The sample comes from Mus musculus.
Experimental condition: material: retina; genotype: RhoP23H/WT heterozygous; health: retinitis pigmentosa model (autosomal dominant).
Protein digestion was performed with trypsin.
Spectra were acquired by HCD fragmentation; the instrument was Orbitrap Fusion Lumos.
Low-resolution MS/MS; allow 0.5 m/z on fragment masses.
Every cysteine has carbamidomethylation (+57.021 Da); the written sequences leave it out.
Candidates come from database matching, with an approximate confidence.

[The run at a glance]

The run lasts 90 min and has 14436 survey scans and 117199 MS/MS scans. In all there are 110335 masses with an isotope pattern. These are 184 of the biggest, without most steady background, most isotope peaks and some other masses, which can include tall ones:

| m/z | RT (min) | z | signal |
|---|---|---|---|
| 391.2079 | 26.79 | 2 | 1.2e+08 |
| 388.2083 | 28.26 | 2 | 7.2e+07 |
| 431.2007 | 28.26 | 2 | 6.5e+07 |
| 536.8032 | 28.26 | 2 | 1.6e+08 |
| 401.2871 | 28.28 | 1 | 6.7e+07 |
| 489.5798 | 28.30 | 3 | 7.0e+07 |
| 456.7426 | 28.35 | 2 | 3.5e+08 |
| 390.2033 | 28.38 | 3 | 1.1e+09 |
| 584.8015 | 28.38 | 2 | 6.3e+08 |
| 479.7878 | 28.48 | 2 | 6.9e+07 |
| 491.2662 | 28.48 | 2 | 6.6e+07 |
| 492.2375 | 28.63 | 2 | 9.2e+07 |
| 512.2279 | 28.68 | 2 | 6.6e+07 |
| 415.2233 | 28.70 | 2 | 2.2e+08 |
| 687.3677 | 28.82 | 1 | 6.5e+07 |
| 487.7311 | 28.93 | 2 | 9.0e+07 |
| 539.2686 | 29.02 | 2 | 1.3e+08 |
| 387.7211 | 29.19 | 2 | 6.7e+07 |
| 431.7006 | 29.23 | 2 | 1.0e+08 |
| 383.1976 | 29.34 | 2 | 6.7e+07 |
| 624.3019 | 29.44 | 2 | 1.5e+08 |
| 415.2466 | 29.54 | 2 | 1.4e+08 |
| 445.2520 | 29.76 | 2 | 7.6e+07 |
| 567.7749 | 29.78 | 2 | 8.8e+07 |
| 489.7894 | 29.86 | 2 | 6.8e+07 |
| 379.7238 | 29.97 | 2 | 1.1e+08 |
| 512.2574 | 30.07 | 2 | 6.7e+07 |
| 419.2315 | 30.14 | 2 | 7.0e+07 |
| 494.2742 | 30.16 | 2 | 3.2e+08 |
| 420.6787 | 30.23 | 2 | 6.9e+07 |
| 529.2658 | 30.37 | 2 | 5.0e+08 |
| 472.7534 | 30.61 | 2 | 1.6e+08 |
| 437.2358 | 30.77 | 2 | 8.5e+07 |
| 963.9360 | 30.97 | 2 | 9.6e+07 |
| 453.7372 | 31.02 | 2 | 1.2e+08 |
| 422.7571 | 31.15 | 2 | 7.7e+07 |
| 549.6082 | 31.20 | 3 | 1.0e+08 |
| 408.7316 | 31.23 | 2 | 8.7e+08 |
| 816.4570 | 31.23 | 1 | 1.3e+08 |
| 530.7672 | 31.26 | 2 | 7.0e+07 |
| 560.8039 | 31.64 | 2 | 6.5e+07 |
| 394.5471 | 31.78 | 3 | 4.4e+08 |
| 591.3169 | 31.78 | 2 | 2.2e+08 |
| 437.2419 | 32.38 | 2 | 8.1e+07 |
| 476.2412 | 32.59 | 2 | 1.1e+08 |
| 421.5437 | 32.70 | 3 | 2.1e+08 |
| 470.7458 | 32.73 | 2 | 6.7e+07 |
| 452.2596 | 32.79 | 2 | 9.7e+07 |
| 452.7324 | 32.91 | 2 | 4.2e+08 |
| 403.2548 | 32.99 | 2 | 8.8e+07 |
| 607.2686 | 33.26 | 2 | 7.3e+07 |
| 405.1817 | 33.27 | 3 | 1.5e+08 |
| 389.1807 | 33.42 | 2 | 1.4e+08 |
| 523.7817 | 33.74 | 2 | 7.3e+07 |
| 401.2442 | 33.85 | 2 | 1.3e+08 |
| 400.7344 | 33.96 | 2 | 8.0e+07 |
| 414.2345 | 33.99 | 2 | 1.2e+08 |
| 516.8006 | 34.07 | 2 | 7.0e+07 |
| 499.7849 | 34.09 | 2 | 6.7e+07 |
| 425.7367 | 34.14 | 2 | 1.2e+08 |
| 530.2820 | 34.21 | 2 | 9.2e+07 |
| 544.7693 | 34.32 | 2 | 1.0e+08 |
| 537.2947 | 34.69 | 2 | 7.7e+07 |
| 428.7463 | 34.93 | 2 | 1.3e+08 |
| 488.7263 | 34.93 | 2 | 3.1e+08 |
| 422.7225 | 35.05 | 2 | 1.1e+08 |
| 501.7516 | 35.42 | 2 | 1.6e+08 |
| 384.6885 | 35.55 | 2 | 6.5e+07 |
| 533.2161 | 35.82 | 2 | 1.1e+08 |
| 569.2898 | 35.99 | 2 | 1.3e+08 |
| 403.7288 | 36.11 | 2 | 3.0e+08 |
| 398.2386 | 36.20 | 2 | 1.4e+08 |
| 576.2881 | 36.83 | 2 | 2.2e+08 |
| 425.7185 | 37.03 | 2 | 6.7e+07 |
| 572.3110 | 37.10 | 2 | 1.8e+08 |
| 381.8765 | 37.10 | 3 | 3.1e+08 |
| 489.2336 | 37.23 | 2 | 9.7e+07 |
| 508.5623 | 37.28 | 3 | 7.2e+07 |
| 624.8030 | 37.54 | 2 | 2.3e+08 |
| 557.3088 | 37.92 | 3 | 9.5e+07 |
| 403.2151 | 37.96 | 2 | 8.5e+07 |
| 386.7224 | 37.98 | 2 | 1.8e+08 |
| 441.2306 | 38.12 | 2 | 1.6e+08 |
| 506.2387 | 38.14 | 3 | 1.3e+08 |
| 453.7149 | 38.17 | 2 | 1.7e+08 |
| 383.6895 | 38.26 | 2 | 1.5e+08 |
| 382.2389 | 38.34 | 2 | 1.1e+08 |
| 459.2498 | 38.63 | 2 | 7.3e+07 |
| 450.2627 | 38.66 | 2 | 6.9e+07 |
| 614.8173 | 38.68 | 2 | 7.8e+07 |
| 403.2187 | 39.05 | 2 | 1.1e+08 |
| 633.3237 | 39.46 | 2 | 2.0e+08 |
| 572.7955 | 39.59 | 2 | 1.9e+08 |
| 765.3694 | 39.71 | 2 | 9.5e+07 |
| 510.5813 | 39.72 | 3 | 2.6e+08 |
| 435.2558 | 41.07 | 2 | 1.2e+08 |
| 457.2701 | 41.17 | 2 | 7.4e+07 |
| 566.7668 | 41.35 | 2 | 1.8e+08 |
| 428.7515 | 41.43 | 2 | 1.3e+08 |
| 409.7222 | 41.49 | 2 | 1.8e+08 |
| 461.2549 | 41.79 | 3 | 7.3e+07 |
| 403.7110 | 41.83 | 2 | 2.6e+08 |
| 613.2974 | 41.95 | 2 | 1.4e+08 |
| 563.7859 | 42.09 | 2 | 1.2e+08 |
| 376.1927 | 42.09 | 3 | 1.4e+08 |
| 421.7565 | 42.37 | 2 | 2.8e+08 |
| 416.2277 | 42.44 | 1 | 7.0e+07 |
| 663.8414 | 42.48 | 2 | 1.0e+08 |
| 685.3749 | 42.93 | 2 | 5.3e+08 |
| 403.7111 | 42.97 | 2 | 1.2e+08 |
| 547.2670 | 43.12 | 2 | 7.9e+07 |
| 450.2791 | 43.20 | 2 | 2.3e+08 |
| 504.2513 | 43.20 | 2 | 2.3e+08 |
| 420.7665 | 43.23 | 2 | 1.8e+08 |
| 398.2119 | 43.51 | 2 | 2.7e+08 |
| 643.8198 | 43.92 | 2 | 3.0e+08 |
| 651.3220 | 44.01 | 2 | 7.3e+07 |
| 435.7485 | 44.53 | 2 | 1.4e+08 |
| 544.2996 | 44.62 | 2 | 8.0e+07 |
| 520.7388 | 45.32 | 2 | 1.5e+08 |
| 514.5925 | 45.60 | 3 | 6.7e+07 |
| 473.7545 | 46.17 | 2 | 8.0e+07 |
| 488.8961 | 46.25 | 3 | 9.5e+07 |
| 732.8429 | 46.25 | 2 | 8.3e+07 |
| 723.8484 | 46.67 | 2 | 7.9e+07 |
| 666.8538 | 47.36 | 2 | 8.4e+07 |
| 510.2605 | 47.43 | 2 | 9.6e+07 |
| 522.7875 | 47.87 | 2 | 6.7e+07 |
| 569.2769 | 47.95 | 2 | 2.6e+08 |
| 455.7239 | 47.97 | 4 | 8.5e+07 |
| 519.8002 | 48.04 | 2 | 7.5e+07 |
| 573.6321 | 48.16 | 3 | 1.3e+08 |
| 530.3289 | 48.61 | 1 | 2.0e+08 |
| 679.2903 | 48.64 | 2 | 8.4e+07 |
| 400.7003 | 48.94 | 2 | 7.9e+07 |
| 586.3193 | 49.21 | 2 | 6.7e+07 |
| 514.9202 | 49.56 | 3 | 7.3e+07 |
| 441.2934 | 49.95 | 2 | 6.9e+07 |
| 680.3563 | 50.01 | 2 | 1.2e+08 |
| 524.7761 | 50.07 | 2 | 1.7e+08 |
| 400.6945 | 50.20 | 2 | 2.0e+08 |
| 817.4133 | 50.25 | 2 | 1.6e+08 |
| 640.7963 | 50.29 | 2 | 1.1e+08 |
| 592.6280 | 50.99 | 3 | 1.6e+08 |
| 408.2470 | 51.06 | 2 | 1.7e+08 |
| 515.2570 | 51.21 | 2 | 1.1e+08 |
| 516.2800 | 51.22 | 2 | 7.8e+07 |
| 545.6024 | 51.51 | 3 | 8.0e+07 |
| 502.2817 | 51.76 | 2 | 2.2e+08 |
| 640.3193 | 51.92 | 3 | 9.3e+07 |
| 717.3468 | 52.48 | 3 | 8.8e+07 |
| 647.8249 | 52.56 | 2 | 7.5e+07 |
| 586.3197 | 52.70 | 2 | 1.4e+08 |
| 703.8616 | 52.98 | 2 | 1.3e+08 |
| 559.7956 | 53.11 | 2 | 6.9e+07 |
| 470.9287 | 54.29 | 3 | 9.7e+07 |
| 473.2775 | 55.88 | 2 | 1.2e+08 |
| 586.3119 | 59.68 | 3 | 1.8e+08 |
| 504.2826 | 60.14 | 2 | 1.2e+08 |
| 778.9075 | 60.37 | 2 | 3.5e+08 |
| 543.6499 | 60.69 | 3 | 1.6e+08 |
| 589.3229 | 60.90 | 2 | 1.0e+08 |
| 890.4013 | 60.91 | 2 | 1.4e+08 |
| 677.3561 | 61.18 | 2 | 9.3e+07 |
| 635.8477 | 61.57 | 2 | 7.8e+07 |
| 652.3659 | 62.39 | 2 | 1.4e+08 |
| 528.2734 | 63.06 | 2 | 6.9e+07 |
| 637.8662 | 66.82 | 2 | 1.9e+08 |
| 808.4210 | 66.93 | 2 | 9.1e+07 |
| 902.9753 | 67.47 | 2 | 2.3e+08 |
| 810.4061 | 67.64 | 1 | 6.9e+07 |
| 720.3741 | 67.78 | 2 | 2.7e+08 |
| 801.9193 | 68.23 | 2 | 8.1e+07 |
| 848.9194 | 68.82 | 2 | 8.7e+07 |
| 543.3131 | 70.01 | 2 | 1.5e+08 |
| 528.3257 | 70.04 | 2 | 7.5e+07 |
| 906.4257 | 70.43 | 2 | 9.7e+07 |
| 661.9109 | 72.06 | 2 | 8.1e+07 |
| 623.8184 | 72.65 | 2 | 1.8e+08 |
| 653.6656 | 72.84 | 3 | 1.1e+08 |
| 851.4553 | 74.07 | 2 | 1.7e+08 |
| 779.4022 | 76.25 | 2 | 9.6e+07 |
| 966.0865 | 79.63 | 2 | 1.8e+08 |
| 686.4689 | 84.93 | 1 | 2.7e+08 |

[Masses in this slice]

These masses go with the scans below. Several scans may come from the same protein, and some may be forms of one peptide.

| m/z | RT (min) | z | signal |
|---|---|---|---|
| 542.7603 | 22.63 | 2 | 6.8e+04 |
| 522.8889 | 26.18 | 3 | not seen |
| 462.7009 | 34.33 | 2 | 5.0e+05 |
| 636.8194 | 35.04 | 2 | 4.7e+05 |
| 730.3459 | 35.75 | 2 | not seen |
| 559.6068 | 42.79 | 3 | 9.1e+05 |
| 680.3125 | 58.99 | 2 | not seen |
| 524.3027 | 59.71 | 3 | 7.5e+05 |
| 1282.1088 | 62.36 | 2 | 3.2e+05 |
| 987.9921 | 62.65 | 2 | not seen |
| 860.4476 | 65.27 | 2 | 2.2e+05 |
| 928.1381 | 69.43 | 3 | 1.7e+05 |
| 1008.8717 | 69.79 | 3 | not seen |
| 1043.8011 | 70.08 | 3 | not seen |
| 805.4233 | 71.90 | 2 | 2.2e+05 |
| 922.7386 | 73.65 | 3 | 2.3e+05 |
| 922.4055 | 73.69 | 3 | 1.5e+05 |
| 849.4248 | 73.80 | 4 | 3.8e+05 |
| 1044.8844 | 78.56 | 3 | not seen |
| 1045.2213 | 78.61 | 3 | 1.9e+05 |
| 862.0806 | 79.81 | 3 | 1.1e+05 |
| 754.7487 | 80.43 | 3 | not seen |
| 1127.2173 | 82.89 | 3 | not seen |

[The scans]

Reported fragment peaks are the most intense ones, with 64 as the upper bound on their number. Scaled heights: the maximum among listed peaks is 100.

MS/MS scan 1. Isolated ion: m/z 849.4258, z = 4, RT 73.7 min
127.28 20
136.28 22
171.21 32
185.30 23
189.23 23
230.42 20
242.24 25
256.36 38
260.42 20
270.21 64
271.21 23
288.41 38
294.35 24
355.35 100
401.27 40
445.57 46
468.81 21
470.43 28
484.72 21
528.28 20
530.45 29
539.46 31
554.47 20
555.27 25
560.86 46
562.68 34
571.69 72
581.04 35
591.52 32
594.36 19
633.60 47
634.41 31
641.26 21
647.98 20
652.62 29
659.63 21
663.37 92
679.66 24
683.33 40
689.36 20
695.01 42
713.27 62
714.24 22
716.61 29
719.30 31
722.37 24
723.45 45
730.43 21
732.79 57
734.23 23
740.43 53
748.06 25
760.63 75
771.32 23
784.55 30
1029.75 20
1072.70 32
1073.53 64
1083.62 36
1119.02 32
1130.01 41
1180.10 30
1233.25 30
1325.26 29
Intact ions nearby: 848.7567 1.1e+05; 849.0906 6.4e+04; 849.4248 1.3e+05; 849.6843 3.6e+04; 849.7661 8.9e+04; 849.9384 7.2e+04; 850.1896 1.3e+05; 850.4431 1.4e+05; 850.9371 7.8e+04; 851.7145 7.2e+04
Suggested sequence: MGPDGPPGPPGFPGPKGEPGFGLPGPPGPPGFPGFK
How sure: highly likely, 90%
Source protein: Col4a5 protein (Col4a5, Q80V57)
Annotation: 189.23 [b2+], 294.35 [y2+], 401.27 [b4+], 554.47 [b12++], 555.27 [b6+], 1072.70 [b23++]

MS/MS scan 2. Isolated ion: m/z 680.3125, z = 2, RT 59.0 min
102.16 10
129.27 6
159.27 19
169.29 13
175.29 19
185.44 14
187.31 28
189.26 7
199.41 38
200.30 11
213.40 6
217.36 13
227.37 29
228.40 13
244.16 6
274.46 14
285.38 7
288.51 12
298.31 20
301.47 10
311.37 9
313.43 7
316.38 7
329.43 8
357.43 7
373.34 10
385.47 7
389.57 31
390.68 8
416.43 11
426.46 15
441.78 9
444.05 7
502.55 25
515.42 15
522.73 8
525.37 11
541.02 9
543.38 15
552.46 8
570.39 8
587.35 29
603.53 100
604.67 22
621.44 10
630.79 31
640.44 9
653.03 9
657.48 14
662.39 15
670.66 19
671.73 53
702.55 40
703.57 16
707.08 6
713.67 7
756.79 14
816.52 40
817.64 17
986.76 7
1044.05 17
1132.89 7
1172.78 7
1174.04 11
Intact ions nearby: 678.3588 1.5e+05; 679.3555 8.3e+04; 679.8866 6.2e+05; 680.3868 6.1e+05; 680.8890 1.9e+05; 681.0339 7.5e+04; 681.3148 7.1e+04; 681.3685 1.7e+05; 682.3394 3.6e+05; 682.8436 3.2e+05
Suggested sequence: unknown

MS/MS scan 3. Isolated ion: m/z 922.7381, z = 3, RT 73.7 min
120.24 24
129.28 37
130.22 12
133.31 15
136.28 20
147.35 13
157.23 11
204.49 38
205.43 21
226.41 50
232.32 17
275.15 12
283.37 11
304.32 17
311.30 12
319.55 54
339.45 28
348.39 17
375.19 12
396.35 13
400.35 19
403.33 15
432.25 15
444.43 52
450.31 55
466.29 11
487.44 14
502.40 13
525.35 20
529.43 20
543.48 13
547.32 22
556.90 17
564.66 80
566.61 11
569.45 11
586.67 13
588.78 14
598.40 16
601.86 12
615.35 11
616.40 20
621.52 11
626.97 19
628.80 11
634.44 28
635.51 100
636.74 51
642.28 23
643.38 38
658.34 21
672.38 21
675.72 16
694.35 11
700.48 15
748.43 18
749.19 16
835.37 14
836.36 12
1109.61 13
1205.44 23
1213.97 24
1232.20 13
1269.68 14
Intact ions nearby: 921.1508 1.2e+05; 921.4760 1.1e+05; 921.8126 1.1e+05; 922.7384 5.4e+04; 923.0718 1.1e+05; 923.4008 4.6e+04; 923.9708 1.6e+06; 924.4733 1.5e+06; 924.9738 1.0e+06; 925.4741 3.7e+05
Suggested sequence: FGVPQIGEFYGATECNCSIANMDGK at M+1
How sure: highly likely, 85%
Source protein: Long-chain fatty acid transport protein 1 (Slc27a1, Q60714)
Annotation: 120.24 [imm(F)], 129.28 [y1-H2O+], 136.28 [imm(Y)], 147.35 [y1+], 204.49 [y2+], 304.32 [b3+], 319.55 [y3+], 450.31 [y4+], 529.43 [b5+], 564.66 [y5+], 635.51 [y6+], 675.72 [b13-H2O++], 748.43 [y7+], 1109.61 [y10+], 1269.68 [y11+]

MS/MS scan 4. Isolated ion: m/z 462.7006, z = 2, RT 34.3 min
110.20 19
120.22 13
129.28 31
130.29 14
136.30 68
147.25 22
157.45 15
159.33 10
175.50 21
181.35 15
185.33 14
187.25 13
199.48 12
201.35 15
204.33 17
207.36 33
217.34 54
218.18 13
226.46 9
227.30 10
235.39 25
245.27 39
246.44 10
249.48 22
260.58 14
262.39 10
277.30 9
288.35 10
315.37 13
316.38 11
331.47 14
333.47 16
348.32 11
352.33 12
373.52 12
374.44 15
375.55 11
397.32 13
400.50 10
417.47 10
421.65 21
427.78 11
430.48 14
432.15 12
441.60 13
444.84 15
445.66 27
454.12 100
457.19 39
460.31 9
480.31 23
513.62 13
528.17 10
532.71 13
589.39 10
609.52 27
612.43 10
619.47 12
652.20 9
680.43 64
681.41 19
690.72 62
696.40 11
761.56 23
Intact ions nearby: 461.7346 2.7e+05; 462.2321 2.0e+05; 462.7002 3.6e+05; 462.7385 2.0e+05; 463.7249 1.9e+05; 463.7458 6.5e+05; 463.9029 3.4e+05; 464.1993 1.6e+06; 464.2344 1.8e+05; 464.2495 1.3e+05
Suggested sequence: DEAEFEGK
How sure: almost certain, 99%
Source protein: Queuosine 5'-phosphate N-glycosylase/hydrolase (QNG1, G3X8U3)
Annotation: 120.22 [imm(F)], 129.28 [y1-H2O+], 147.25 [y1+], 204.33 [y2+], 217.34 [a2+], 227.30 [b2-H2O+], 245.27 [b2+], 288.35 [a3+], 315.37 [y3-H2O+], 333.47 [y3+], 454.12 [prec-H2O++], 480.31 [y4+], 609.52 [y5+], 680.43 [y6+], 681.41 [y6+ isotope]

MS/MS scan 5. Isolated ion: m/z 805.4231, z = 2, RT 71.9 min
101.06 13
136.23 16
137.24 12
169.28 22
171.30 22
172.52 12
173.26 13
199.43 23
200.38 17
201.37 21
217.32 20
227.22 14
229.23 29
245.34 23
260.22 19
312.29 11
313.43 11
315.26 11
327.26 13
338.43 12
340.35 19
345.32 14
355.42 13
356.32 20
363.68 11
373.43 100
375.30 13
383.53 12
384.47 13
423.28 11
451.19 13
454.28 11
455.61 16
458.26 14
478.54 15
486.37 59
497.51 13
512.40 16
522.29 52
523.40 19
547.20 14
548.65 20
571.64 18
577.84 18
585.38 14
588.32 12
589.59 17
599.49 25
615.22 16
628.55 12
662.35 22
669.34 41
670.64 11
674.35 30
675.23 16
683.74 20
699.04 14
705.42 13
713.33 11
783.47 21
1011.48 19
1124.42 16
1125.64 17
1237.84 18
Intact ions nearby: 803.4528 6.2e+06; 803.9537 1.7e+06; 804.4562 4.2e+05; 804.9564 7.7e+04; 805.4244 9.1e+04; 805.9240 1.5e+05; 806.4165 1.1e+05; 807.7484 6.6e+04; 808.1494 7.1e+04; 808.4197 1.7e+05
Suggested sequence: LMQLIVENFPSYR
How sure: almost certain, 99%
Source protein: Queuosine 5'-phosphate N-glycosylase/hydrolase (QNG1, G3X8U3)
Annotation: 136.23 [imm(Y)], 217.32 [a2+], 227.22 [b2-H2O+], 245.34 [b2+], 338.43 [y2+], 345.32 [a3+], 356.32 [b3-NH3+], 373.43 [b3+], 458.26 [a4+], 486.37 [b4+], 522.29 [y4+], 523.40 [y4+ isotope], 599.49 [b5+], 669.34 [y5+], 674.35 [y11-H2O++], 683.74 [y11++], 783.47 [y6+], 1011.48 [y8+], 1237.84 [y10+]

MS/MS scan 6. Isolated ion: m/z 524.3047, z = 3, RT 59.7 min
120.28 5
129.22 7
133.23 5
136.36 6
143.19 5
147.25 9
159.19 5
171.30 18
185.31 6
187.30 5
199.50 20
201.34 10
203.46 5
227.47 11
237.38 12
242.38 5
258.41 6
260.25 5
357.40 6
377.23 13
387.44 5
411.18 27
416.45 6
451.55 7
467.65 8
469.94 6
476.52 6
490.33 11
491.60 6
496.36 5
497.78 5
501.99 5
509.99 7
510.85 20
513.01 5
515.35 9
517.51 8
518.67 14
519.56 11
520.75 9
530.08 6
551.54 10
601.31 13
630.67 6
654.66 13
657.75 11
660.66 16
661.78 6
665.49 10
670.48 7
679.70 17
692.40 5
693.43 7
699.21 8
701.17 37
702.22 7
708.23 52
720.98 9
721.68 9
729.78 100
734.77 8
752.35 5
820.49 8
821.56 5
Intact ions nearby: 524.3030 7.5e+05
Suggested sequence: LGAEVYHTLK(carb)GVIK
How sure: more likely than not, 80%
Source protein: Gamma-enolase (Eno2, P17183), if the peptide is right
Annotation: 143.19 [a2+], 147.25 [y1+], 260.25 [y2+], 416.45 [y4+], 467.65 [y12+++], 518.67 [prec-H2O+++], 551.54 [y9++], 601.31 [y10++], 665.49 [y11++], 701.17 [y12++], 729.78 [y13++]

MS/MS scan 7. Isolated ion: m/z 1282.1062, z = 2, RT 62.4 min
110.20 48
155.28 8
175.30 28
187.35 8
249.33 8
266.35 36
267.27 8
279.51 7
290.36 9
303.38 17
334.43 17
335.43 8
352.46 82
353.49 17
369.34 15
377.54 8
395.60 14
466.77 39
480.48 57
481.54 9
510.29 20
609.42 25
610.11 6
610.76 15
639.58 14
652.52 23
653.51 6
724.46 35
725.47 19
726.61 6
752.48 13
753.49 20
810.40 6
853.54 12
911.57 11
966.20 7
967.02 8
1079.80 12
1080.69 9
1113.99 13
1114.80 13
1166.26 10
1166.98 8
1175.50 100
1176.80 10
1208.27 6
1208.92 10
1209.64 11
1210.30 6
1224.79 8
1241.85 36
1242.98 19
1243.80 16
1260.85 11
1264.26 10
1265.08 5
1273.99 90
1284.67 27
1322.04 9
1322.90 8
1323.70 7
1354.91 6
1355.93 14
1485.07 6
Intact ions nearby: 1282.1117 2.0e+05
Suggested sequence: TIHQEDELIEIQSDTGTWYQR at M+1
How sure: more likely than not, 70%
Competing matches: TIHQEDELIEIQ(deam)SDTGTWYQR (less likely, 15%)
The extra dalton could be deamidation or an isotope peak.
Source protein: Synaptic vesicle glycoprotein 2A (Sv2a, Q9JIS5)
Annotation for the first candidate: 110.20 [imm(H)], 175.30 [y1+], 187.35 [a2+], 303.38 [y2+], 334.43 [b3-H2O+], 352.46 [b3+], 353.49 [b3+ isotope], 480.48 [b4+], 481.54 [b4+ isotope], 609.42 [b5+], 652.52 [y4+], 653.51 [y4+ isotope], 724.46 [b6+], 725.47 [b6+ isotope], 753.49 [y5+], 810.40 [y6+], 853.54 [b7+], 911.57 [y7+], 1079.80 [b9+], 1080.69 [b9+ isotope], 1224.79 [y10-NH3+], 1241.85 [y10+], 1242.98 [y10+ isotope], 1354.91 [y11+]

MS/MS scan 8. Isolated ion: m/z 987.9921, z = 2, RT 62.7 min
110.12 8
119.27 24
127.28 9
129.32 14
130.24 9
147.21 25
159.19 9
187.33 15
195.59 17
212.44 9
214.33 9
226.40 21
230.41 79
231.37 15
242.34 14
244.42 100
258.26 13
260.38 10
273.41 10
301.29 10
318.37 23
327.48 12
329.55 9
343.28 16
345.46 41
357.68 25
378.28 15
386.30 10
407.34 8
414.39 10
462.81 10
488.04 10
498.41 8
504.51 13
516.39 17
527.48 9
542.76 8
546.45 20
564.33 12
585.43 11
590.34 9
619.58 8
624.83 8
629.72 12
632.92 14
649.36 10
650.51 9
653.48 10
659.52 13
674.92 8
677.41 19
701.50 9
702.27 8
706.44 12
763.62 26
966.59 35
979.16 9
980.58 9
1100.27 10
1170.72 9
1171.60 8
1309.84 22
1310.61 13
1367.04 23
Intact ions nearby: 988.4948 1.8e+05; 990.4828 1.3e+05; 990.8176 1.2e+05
Suggested sequence: GEMMDLQHGSLFLK(carb)TPK
How sure: highly likely, 90%
Source protein: L-lactate dehydrogenase A chain (Ldha, P06151)
Annotation: 129.32 [y1-H2O+], 147.21 [y1+], 159.19 [a2+], 187.33 [b2+], 226.40 [y2-H2O+], 244.42 [y2+], 318.37 [b3+], 345.46 [y3+], 498.41 [y4-H2O+], 516.39 [y4+], 546.45 [b5-H2O+], 564.33 [b5+], 629.72 [y5+], 659.52 [b6-H2O+], 677.41 [b6+], 979.16 [prec-H2O++]

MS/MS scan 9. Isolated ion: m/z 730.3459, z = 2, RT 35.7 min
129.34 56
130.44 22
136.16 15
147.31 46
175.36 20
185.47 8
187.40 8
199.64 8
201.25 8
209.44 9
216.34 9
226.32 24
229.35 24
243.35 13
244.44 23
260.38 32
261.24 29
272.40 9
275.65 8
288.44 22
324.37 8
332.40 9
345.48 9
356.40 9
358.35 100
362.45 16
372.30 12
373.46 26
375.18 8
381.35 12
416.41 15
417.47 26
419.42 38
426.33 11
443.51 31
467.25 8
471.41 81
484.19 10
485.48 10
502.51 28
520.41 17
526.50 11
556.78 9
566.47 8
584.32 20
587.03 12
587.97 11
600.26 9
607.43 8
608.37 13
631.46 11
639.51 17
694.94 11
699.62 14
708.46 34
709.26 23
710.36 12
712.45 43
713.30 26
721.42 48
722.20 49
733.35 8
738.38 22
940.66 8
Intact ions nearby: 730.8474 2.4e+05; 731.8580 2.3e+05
Suggested sequence: RFDGYVSDSATNK
How sure: almost certain, 99%
Source protein: Long-chain fatty acid transport protein 1 (Slc27a1, Q60714)
Annotation: 129.34 [a1+ or y1-H2O+], 136.16 [imm(Y)], 147.31 [y1+], 362.45 [y3+], 419.42 [b3+], 520.41 [y5+], 639.51 [b5+], 721.42 [prec-H2O++], 738.38 [b6+], 940.66 [b8+]

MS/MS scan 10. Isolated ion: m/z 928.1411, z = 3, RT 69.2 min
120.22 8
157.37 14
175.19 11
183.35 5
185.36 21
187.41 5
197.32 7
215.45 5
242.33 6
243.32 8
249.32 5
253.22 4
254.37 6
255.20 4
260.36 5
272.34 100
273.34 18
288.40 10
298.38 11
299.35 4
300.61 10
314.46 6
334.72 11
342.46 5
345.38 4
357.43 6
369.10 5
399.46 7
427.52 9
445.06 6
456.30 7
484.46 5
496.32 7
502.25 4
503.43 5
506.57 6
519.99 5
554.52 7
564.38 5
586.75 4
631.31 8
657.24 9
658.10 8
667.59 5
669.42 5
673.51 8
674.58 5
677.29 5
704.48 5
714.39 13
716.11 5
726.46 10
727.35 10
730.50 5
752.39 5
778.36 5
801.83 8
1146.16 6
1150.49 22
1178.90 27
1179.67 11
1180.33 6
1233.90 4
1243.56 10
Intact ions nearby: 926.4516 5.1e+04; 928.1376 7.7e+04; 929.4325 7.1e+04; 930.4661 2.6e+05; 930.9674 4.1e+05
Suggested sequence: none found

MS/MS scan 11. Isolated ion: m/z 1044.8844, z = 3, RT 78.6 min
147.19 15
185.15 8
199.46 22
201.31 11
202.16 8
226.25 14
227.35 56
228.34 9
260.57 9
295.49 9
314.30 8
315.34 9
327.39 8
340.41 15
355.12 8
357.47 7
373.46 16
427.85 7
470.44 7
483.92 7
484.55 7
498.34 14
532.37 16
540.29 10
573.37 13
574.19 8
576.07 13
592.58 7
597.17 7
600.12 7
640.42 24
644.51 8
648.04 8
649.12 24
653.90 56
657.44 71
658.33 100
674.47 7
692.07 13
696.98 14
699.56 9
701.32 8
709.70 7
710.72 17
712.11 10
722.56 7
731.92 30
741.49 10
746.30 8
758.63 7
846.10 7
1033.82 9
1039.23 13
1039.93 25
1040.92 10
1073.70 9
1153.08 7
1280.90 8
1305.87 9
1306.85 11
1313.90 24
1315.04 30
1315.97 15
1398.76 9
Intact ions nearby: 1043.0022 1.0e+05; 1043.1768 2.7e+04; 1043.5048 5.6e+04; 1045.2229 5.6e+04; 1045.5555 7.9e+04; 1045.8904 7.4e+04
Suggested sequence: LLIPERDPLEEIAENSPQTAANSAAELLK
How sure: almost certain, 99%
Source protein: Tensin-3 (Tns3, Q5SSZ5)
Annotation: 147.19 [y1+], 227.35 [b2+], 340.41 [b3+], 373.46 [y3+], 484.55 [y4-H2O+], 573.37 [y5+], 644.51 [y6+], 657.44 [y13++], 692.07 [y14-H2O++], 701.32 [y14++], 722.56 [b6+], 1039.23 [prec-H2O+++], 1073.70 [b19++], 1280.90 [b24++], 1305.87 [b11+], 1313.90 [y13+]

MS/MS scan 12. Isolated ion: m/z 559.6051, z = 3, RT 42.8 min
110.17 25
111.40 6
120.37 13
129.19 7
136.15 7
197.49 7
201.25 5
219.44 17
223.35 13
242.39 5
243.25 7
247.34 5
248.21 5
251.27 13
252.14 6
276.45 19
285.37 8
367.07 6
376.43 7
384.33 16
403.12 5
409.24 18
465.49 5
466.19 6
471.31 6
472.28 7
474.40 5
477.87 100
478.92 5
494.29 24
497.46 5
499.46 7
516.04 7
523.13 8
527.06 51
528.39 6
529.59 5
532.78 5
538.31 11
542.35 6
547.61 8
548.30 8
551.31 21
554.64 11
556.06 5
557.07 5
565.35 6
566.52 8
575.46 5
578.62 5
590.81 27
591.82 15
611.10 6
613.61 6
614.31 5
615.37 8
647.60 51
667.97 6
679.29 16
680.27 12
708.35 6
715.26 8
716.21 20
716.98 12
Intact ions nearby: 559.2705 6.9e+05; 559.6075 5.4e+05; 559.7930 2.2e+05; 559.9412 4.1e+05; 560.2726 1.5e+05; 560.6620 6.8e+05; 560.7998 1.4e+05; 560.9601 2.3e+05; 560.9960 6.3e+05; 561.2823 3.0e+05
Suggested sequence: VFHLSYLHN(deam)CETR
How sure: more likely than not, 70%
Competing matches: VFHLSYLHNCETR at M+1 (less likely, 15%)
The extra dalton could be deamidation or an isotope peak.
Source protein: Rod cGMP-specific 3',5'-cyclic phosphodiesterase subunit alpha (Pde6a, P27664)
Annotation for the first candidate: 110.17 [imm(H)], 120.37 [imm(F)], 136.15 [imm(Y)], 247.34 [b2+], 276.45 [y2+], 384.33 [b3+], 409.24 [y6++], 477.87 [y11+++], 497.46 [b4+], 499.46 [b8++], 527.06 [y12+++], 547.61 [y8++], 557.07 [b9++], 565.35 [y4+], 566.52 [b5-H2O+], 590.81 [y9++], 647.60 [y10++], 716.21 [y11++]

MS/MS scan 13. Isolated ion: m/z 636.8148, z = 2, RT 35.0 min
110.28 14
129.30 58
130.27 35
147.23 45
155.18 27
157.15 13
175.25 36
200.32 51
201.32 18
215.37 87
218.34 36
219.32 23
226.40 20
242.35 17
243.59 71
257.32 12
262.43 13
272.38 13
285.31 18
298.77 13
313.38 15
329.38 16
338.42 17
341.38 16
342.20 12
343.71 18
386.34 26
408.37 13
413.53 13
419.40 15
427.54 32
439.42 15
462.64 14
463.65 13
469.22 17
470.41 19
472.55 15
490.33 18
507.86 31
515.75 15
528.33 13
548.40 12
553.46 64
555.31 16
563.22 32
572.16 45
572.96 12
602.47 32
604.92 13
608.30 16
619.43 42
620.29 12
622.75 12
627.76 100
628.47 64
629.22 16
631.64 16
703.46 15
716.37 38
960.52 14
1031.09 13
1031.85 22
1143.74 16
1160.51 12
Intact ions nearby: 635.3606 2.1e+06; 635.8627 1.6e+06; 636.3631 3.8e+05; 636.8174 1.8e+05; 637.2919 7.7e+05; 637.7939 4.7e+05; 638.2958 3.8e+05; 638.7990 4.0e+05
Suggested sequence: GAALGATESEGPGR
How sure: almost certain, 99%
Source protein: Potassium/sodium hyperpolarization-activated cyclic nucleotide-gated channel 4 (Hcn4, O70507)
Annotation: 129.30 [b2+], 175.25 [y1+], 200.32 [b3+], 285.31 [a4+], 313.38 [b4+], 329.38 [y3+], 386.34 [y4+], 602.47 [y6+], 627.76 [prec-H2O++], 960.52 [y10+]

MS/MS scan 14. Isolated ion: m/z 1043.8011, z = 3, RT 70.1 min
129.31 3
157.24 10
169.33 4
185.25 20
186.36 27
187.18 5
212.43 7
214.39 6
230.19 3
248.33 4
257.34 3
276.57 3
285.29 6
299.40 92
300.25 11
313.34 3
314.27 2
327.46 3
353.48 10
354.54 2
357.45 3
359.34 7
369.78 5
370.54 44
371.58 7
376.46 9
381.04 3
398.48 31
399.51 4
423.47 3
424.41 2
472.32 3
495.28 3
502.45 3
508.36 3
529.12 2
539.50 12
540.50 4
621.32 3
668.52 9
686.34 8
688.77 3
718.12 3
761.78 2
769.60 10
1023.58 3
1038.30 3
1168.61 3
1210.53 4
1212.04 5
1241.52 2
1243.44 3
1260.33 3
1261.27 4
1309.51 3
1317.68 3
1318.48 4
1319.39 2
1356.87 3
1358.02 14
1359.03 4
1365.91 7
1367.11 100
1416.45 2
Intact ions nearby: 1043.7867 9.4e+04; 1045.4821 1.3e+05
Suggested sequence: IANVPNTEEDEHFCDFVDNLTEYQTK at M+1
How sure: highly likely, 90%
Source protein: Rod cGMP-specific 3',5'-cyclic phosphodiesterase subunit alpha (Pde6a, P27664)
Annotation: 129.31 [y1-H2O+], 157.24 [a2+], 185.25 [b2+], 248.33 [y2+], 299.40 [b3+], 370.54 [a4+], 376.46 [y3+], 398.48 [b4+], 399.51 [b4+ isotope], 539.50 [y4+], 540.50 [y4+ isotope], 668.52 [y5+], 769.60 [y6+], 1023.58 [y16++], 1317.68 [y21++], 1358.02 [y11+ or y22-NH3++]

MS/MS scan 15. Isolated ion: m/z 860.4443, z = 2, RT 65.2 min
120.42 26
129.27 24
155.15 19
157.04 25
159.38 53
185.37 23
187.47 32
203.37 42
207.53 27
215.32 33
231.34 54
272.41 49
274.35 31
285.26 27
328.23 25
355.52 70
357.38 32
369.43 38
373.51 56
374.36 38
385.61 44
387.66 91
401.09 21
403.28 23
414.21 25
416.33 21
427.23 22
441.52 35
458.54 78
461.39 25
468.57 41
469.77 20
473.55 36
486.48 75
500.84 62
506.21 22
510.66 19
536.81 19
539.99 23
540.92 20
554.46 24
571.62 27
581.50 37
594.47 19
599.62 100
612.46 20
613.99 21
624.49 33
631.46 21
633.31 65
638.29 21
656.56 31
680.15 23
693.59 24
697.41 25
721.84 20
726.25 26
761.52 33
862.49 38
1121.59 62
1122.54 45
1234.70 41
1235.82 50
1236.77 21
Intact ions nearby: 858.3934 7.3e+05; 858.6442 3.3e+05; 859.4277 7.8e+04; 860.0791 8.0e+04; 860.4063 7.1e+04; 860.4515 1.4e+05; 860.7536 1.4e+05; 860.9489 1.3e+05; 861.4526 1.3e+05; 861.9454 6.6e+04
Suggested sequence: VGDTLLGMATQCVQVK
How sure: almost certain, 99%
Source protein: Protein argonaute-1 (Ago1, Q8CJG1) (or a close relative)
Annotation: 129.27 [a2+ or y1-H2O+], 157.04 [b2+], 272.41 [b3+], 373.51 [b4+], 473.55 [y4+], 486.48 [b5+], 571.62 [a6+], 581.50 [b6-H2O+], 599.62 [b6+], 633.31 [y5+], 656.56 [b7+], 761.52 [y6+], 862.49 [y7+], 1121.59 [y10+], 1122.54 [y10+ isotope], 1234.70 [y11+]

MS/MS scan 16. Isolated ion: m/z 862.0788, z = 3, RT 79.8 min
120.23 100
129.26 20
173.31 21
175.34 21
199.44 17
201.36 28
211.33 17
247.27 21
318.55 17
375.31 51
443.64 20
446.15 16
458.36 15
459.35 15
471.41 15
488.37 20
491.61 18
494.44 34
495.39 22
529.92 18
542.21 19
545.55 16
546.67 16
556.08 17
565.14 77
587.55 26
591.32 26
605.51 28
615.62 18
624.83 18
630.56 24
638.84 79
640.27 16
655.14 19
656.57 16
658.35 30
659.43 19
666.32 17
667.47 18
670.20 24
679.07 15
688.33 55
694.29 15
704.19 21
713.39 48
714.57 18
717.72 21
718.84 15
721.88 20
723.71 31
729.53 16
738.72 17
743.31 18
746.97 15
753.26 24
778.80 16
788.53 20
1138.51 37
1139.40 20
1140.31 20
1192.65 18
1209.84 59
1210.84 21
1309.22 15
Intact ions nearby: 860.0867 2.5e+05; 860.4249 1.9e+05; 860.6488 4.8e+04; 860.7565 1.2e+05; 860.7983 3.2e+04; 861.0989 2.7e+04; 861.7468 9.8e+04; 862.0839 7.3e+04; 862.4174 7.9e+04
Suggested sequence: AKEEEAPLLFFVAGEDDMTDSLR at M+1
How sure: about even, 55%
Source protein: Nucleoredoxin (Nxn, P97346), if the peptide is right
Annotation: 120.23 [imm(F)], 175.34 [y1+], 375.31 [y3+], 458.36 [b4+], 491.61 [b9++], 565.14 [b10++], 591.32 [y5+], 605.51 [y11++], 640.27 [b6-H2O+], 655.14 [y12++], 658.35 [b6+], 679.07 [b12-H2O++], 688.33 [b12++], 723.71 [b13++], 1138.51 [y10+], 1139.40 [y10+ isotope], 1192.65 [y21++], 1209.84 [y11+], 1210.84 [y11+ isotope]

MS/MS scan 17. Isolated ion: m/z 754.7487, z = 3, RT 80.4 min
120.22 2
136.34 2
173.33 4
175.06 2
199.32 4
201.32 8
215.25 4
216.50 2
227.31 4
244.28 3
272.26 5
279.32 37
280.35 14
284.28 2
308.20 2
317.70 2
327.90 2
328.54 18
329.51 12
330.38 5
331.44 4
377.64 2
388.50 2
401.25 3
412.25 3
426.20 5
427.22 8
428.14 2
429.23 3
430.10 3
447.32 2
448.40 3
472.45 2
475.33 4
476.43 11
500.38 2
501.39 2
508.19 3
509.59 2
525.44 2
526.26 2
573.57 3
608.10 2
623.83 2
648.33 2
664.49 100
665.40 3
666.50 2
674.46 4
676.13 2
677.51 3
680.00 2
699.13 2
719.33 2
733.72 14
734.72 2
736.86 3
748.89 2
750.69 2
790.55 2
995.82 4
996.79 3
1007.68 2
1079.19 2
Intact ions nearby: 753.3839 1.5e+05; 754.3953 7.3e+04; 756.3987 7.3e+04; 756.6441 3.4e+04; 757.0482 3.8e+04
Suggested sequence: DGVPEGQLPQILHYELLAIR at M+1
How sure: about even, 40%
Source protein: Protein argonaute-1 (Ago1, Q8CJG1), if the peptide is right
Annotation: 175.06 [y1+], 244.28 [a3+], 272.26 [b3+], 664.49 [y17+++], 733.72 [y12++], 995.82 [y17++]

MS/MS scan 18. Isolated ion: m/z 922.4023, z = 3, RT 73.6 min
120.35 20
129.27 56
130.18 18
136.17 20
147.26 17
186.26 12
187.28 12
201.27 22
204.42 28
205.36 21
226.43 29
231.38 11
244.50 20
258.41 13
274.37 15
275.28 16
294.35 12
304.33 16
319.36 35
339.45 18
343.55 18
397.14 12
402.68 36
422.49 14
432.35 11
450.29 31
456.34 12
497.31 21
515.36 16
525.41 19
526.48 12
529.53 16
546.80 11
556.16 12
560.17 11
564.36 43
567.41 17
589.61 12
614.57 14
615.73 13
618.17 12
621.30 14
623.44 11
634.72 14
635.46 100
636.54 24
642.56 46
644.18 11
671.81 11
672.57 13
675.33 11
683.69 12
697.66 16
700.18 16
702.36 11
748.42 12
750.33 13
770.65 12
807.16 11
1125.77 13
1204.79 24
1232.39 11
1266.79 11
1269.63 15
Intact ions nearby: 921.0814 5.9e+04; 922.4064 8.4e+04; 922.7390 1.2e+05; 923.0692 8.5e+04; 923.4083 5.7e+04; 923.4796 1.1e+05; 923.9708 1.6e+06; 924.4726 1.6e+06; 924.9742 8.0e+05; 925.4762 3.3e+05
Suggested sequence: FGVPQIGEFYGATECNCSIANMDGK
How sure: almost certain, 99%
Source protein: Long-chain fatty acid transport protein 1 (Slc27a1, Q60714)
Annotation: 129.27 [y1-H2O+], 136.17 [imm(Y)], 147.26 [y1+], 186.26 [y2-H2O+], 204.42 [y2+], 304.33 [b3+], 319.36 [y3+], 432.35 [y4-H2O+], 450.29 [y4+], 529.53 [b5+], 564.36 [y5+], 614.57 [a6+], 635.46 [y6+], 636.54 [y6+ isotope], 642.56 [b6+], 700.18 [y12++], 748.42 [y7+], 750.33 [y13++], 1266.79 [b12+], 1269.63 [y11+]

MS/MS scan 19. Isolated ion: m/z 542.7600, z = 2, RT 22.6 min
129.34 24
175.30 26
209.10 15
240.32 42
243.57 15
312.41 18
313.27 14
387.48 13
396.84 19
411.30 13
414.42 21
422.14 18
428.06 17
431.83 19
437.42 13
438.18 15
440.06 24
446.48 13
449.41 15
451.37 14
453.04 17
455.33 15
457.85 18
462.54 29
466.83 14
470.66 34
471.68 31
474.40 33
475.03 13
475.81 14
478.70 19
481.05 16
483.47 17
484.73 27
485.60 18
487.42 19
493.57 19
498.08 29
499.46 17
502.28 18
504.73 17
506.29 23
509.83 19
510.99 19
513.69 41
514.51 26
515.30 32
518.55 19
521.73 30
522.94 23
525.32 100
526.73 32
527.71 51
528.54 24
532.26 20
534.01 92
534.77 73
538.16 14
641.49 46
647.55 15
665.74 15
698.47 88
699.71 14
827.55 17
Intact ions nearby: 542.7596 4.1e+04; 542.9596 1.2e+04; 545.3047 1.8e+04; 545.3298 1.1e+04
Suggested sequence: GSLEGNSQHR
How sure: almost certain, 99%
Source protein: FERM, ARHGEF and pleckstrin domain-containing protein 2 (Farp2, Q91VS8)
Annotation: 175.30 [y1+], 240.32 [b3-H2O+], 312.41 [y2+], 387.48 [b4+], 414.42 [y7++], 534.01 [prec-H2O++], 641.49 [y5+], 698.47 [y6+], 827.55 [y7+]

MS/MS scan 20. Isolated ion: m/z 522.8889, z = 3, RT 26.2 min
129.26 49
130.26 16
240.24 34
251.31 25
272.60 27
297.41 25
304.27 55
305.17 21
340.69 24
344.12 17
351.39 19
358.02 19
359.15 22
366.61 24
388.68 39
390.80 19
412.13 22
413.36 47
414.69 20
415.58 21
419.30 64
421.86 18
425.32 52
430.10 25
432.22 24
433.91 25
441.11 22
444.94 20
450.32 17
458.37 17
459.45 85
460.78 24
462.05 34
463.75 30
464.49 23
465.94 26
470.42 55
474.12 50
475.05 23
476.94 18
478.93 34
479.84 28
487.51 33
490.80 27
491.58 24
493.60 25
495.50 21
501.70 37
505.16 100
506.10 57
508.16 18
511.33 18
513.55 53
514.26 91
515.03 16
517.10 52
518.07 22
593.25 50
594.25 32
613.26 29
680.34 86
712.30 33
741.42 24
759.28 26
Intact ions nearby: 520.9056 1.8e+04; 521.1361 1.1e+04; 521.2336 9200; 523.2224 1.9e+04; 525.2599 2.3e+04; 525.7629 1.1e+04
Suggested sequence: EKEDEQQSSSDER
How sure: almost certain, 99%
Source protein: Transient receptor potential cation channel subfamily M member 1 (Trpm1, Q2TV84)
Annotation: 297.41 [y5++], 304.27 [y2+], 340.69 [y6++], 359.15 [a3+], 419.30 [y3+], 517.10 [prec-H2O+++], 593.25 [y5+], 613.26 [b5-H2O+], 680.34 [y6+], 759.28 [b6+]

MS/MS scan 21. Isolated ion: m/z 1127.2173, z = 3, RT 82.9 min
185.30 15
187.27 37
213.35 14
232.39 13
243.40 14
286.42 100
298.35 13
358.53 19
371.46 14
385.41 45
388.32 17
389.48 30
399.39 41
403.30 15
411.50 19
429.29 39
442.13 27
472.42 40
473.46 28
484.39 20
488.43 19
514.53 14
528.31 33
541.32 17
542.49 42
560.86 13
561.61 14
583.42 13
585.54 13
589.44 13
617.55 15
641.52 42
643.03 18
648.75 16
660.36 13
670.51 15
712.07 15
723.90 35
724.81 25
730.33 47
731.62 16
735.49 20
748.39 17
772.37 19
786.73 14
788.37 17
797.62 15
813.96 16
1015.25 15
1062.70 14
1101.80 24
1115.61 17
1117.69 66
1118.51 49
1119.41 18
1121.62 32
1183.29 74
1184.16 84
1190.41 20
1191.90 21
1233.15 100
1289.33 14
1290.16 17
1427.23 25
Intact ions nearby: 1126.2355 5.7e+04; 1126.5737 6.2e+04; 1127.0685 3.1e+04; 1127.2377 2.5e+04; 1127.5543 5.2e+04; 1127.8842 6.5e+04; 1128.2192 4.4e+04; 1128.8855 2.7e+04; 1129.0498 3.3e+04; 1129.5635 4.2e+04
Suggested sequence: DAVLEDCLVMPDSEIVFPLDMGVVGHVAHSK
How sure: almost certain, 99%
Source protein: Rod cGMP-specific 3',5'-cyclic phosphodiesterase subunit alpha (Pde6a, P27664)
Annotation: 187.27 [b2+], 286.42 [b3+], 371.46 [y3+], 399.39 [b4+], 442.13 [y4+], 528.31 [b5+], 541.32 [y5+], 561.61 [y11++], 660.36 [y6-H2O+], 735.49 [y7+], 797.62 [y15++], 1117.69 [y21++], 1183.29 [y22++], 1289.33 [y24++]

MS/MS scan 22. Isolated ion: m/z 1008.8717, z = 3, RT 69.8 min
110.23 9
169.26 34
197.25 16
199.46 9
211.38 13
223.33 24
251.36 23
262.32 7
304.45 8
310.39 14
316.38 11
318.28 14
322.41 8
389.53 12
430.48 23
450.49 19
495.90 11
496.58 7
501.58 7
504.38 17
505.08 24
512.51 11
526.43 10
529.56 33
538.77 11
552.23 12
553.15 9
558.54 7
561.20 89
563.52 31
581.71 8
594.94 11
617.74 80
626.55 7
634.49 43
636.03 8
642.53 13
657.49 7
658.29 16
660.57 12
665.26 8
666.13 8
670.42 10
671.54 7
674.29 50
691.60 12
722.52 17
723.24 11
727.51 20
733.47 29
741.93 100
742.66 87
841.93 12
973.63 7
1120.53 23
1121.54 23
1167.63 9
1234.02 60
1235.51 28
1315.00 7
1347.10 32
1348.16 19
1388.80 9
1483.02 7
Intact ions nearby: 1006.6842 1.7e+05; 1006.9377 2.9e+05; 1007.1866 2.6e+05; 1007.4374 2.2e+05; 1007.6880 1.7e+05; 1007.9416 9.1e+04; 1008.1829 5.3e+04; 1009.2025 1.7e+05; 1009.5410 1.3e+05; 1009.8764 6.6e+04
Suggested sequence: HIAQLAGNSDLILPVPAFNVINGGSHAGNK
How sure: almost certain, 99%
Source protein: Gamma-enolase (Eno2, P17183)
Annotation: 110.23 [imm(H)], 223.33 [a2+], 251.36 [b2+], 304.45 [b3-H2O+], 318.28 [y3+], 322.41 [b3+], 389.53 [y4+], 450.49 [b4+], 504.38 [b10++], 526.43 [y5+], 561.20 [b11++], 563.52 [b5+], 617.74 [b12++], 634.49 [b6+], 636.03 [y19+++], 658.29 [y13++], 670.42 [y7+], 674.29 [b13++], 691.60 [b7+], 722.52 [b14++], 727.51 [y8+], 741.93 [y15++], 1120.53 [b11+], 1167.63 [y12+], 1234.02 [b12+], 1315.00 [y13+], 1347.10 [b13+], 1348.16 [b13+ isotope], 1483.02 [y15+]

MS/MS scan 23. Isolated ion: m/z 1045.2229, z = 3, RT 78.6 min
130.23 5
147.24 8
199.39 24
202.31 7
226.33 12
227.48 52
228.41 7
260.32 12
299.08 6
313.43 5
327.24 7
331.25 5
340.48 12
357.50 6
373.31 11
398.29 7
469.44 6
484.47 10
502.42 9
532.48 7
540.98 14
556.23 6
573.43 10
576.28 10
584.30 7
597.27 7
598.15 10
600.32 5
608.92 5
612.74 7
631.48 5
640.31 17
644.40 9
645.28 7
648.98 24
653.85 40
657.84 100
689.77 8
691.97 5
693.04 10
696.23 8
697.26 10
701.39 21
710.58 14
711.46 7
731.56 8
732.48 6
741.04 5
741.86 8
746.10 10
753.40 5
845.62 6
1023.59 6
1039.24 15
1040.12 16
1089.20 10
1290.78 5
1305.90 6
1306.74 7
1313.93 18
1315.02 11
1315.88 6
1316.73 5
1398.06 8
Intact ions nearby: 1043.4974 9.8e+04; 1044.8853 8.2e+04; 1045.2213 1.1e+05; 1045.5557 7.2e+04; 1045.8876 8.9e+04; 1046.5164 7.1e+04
Suggested sequence: LLIPERDPLEEIAENSPQTAANSAAELLK at M+1
How sure: about even, 45%
Competing matches: LLIPERDPLEEIAENSPQ(deam)TAANSAAELLK (less likely, 10%); LLIPER(cit)DPLEEIAENSPQTAANSAAELLK (less likely, 5%); LLIPERDPLEEIAEN(deam)SPQTAANSAAELLK (less likely, 5%)
Source protein: Tensin-3 (Tns3, Q5SSZ5), if the peptide is right
Annotation for the first candidate: 130.23 [y1-NH3+], 147.24 [y1+], 199.39 [a2+], 227.48 [b2+], 260.32 [y2+], 340.48 [b3+], 373.31 [y3+], 484.47 [y4-H2O+], 502.42 [y4+], 573.43 [y5+], 608.92 [y12++], 644.40 [y6+], 653.85 [b11++], 657.84 [y13++], 691.97 [y14-H2O++], 731.56 [y7+], 845.62 [y8+], 1039.24 [prec-H2O+++], 1305.90 [b11+], 1313.93 [y13+], 1315.02 [y13+ isotope]

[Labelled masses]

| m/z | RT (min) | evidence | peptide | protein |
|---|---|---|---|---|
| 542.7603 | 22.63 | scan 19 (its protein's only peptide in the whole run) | GSLEGNSQHR | Farp2 (rests on one peptide) |
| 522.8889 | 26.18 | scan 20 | EKEDEQQSSSDER | Trpm1 |
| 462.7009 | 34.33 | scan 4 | DEAEFEGK | QNG1 |
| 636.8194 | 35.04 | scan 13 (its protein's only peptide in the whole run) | GAALGATESEGPGR | Hcn4 (rests on one peptide) |
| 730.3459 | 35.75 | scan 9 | RFDGYVSDSATNK | Slc27a1 |
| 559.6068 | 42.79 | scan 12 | VFHLSYLHN(deam)CETR (uncertain) | Pde6a |
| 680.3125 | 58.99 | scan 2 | unknown | - |
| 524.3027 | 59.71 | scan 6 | LGAEVYHTLK(carb)GVIK (uncertain) | Eno2, if the peptide is right |
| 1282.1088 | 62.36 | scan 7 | TIHQEDELIEIQSDTGTWYQR at M+1 (uncertain) | Sv2a |
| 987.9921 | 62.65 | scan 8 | GEMMDLQHGSLFLK(carb)TPK | Ldha |
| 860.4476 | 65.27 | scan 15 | VGDTLLGMATQCVQVK | Ago1 (or a close relative) |
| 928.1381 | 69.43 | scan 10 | unknown | - |
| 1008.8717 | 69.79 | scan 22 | HIAQLAGNSDLILPVPAFNVINGGSHAGNK | Eno2 |
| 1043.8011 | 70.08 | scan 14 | IANVPNTEEDEHFCDFVDNLTEYQTK at M+1 | Pde6a |
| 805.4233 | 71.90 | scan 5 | LMQLIVENFPSYR | QNG1 |
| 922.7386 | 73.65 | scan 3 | FGVPQIGEFYGATECNCSIANMDGK at M+1 | Slc27a1 |
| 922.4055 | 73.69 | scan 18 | FGVPQIGEFYGATECNCSIANMDGK | Slc27a1 |
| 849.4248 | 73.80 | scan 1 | MGPDGPPGPPGFPGPKGEPGFGLPGPPGPPGFPGFK | Col4a5 |
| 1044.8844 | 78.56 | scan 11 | LLIPERDPLEEIAENSPQTAANSAAELLK | Tns3 |
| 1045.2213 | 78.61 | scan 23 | LLIPERDPLEEIAENSPQTAANSAAELLK at M+1 (only a guess) | Tns3, if the peptide is right |
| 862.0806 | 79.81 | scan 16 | AKEEEAPLLFFVAGEDDMTDSLR at M+1 (uncertain) | Nxn, if the peptide is right |
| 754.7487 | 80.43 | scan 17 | DGVPEGQLPQILHYELLAIR at M+1 (only a guess) | Ago1, if the peptide is right |
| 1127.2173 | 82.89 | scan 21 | DAVLEDCLVMPDSEIVFPLDMGVVGHVAHSK | Pde6a |

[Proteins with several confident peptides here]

- Scans 3, 9 and 18: 2 peptides of Long-chain fatty acid transport protein 1 (Slc27a1, Q60714). These scans cover residues 378-402 and 462-474 of its 646 residues.
- Scans 4 and 5: 2 peptides of Queuosine 5'-phosphate N-glycosylase/hydrolase (QNG1, G3X8U3). These scans cover residues 179-199 of its 338 residues.
- Scans 12, 14 and 21: 3 peptides of Rod cGMP-specific 3',5'-cyclic phosphodiesterase subunit alpha (Pde6a, P27664). These scans cover residues 118-148, 150-175 and 224-236 of its 859 residues.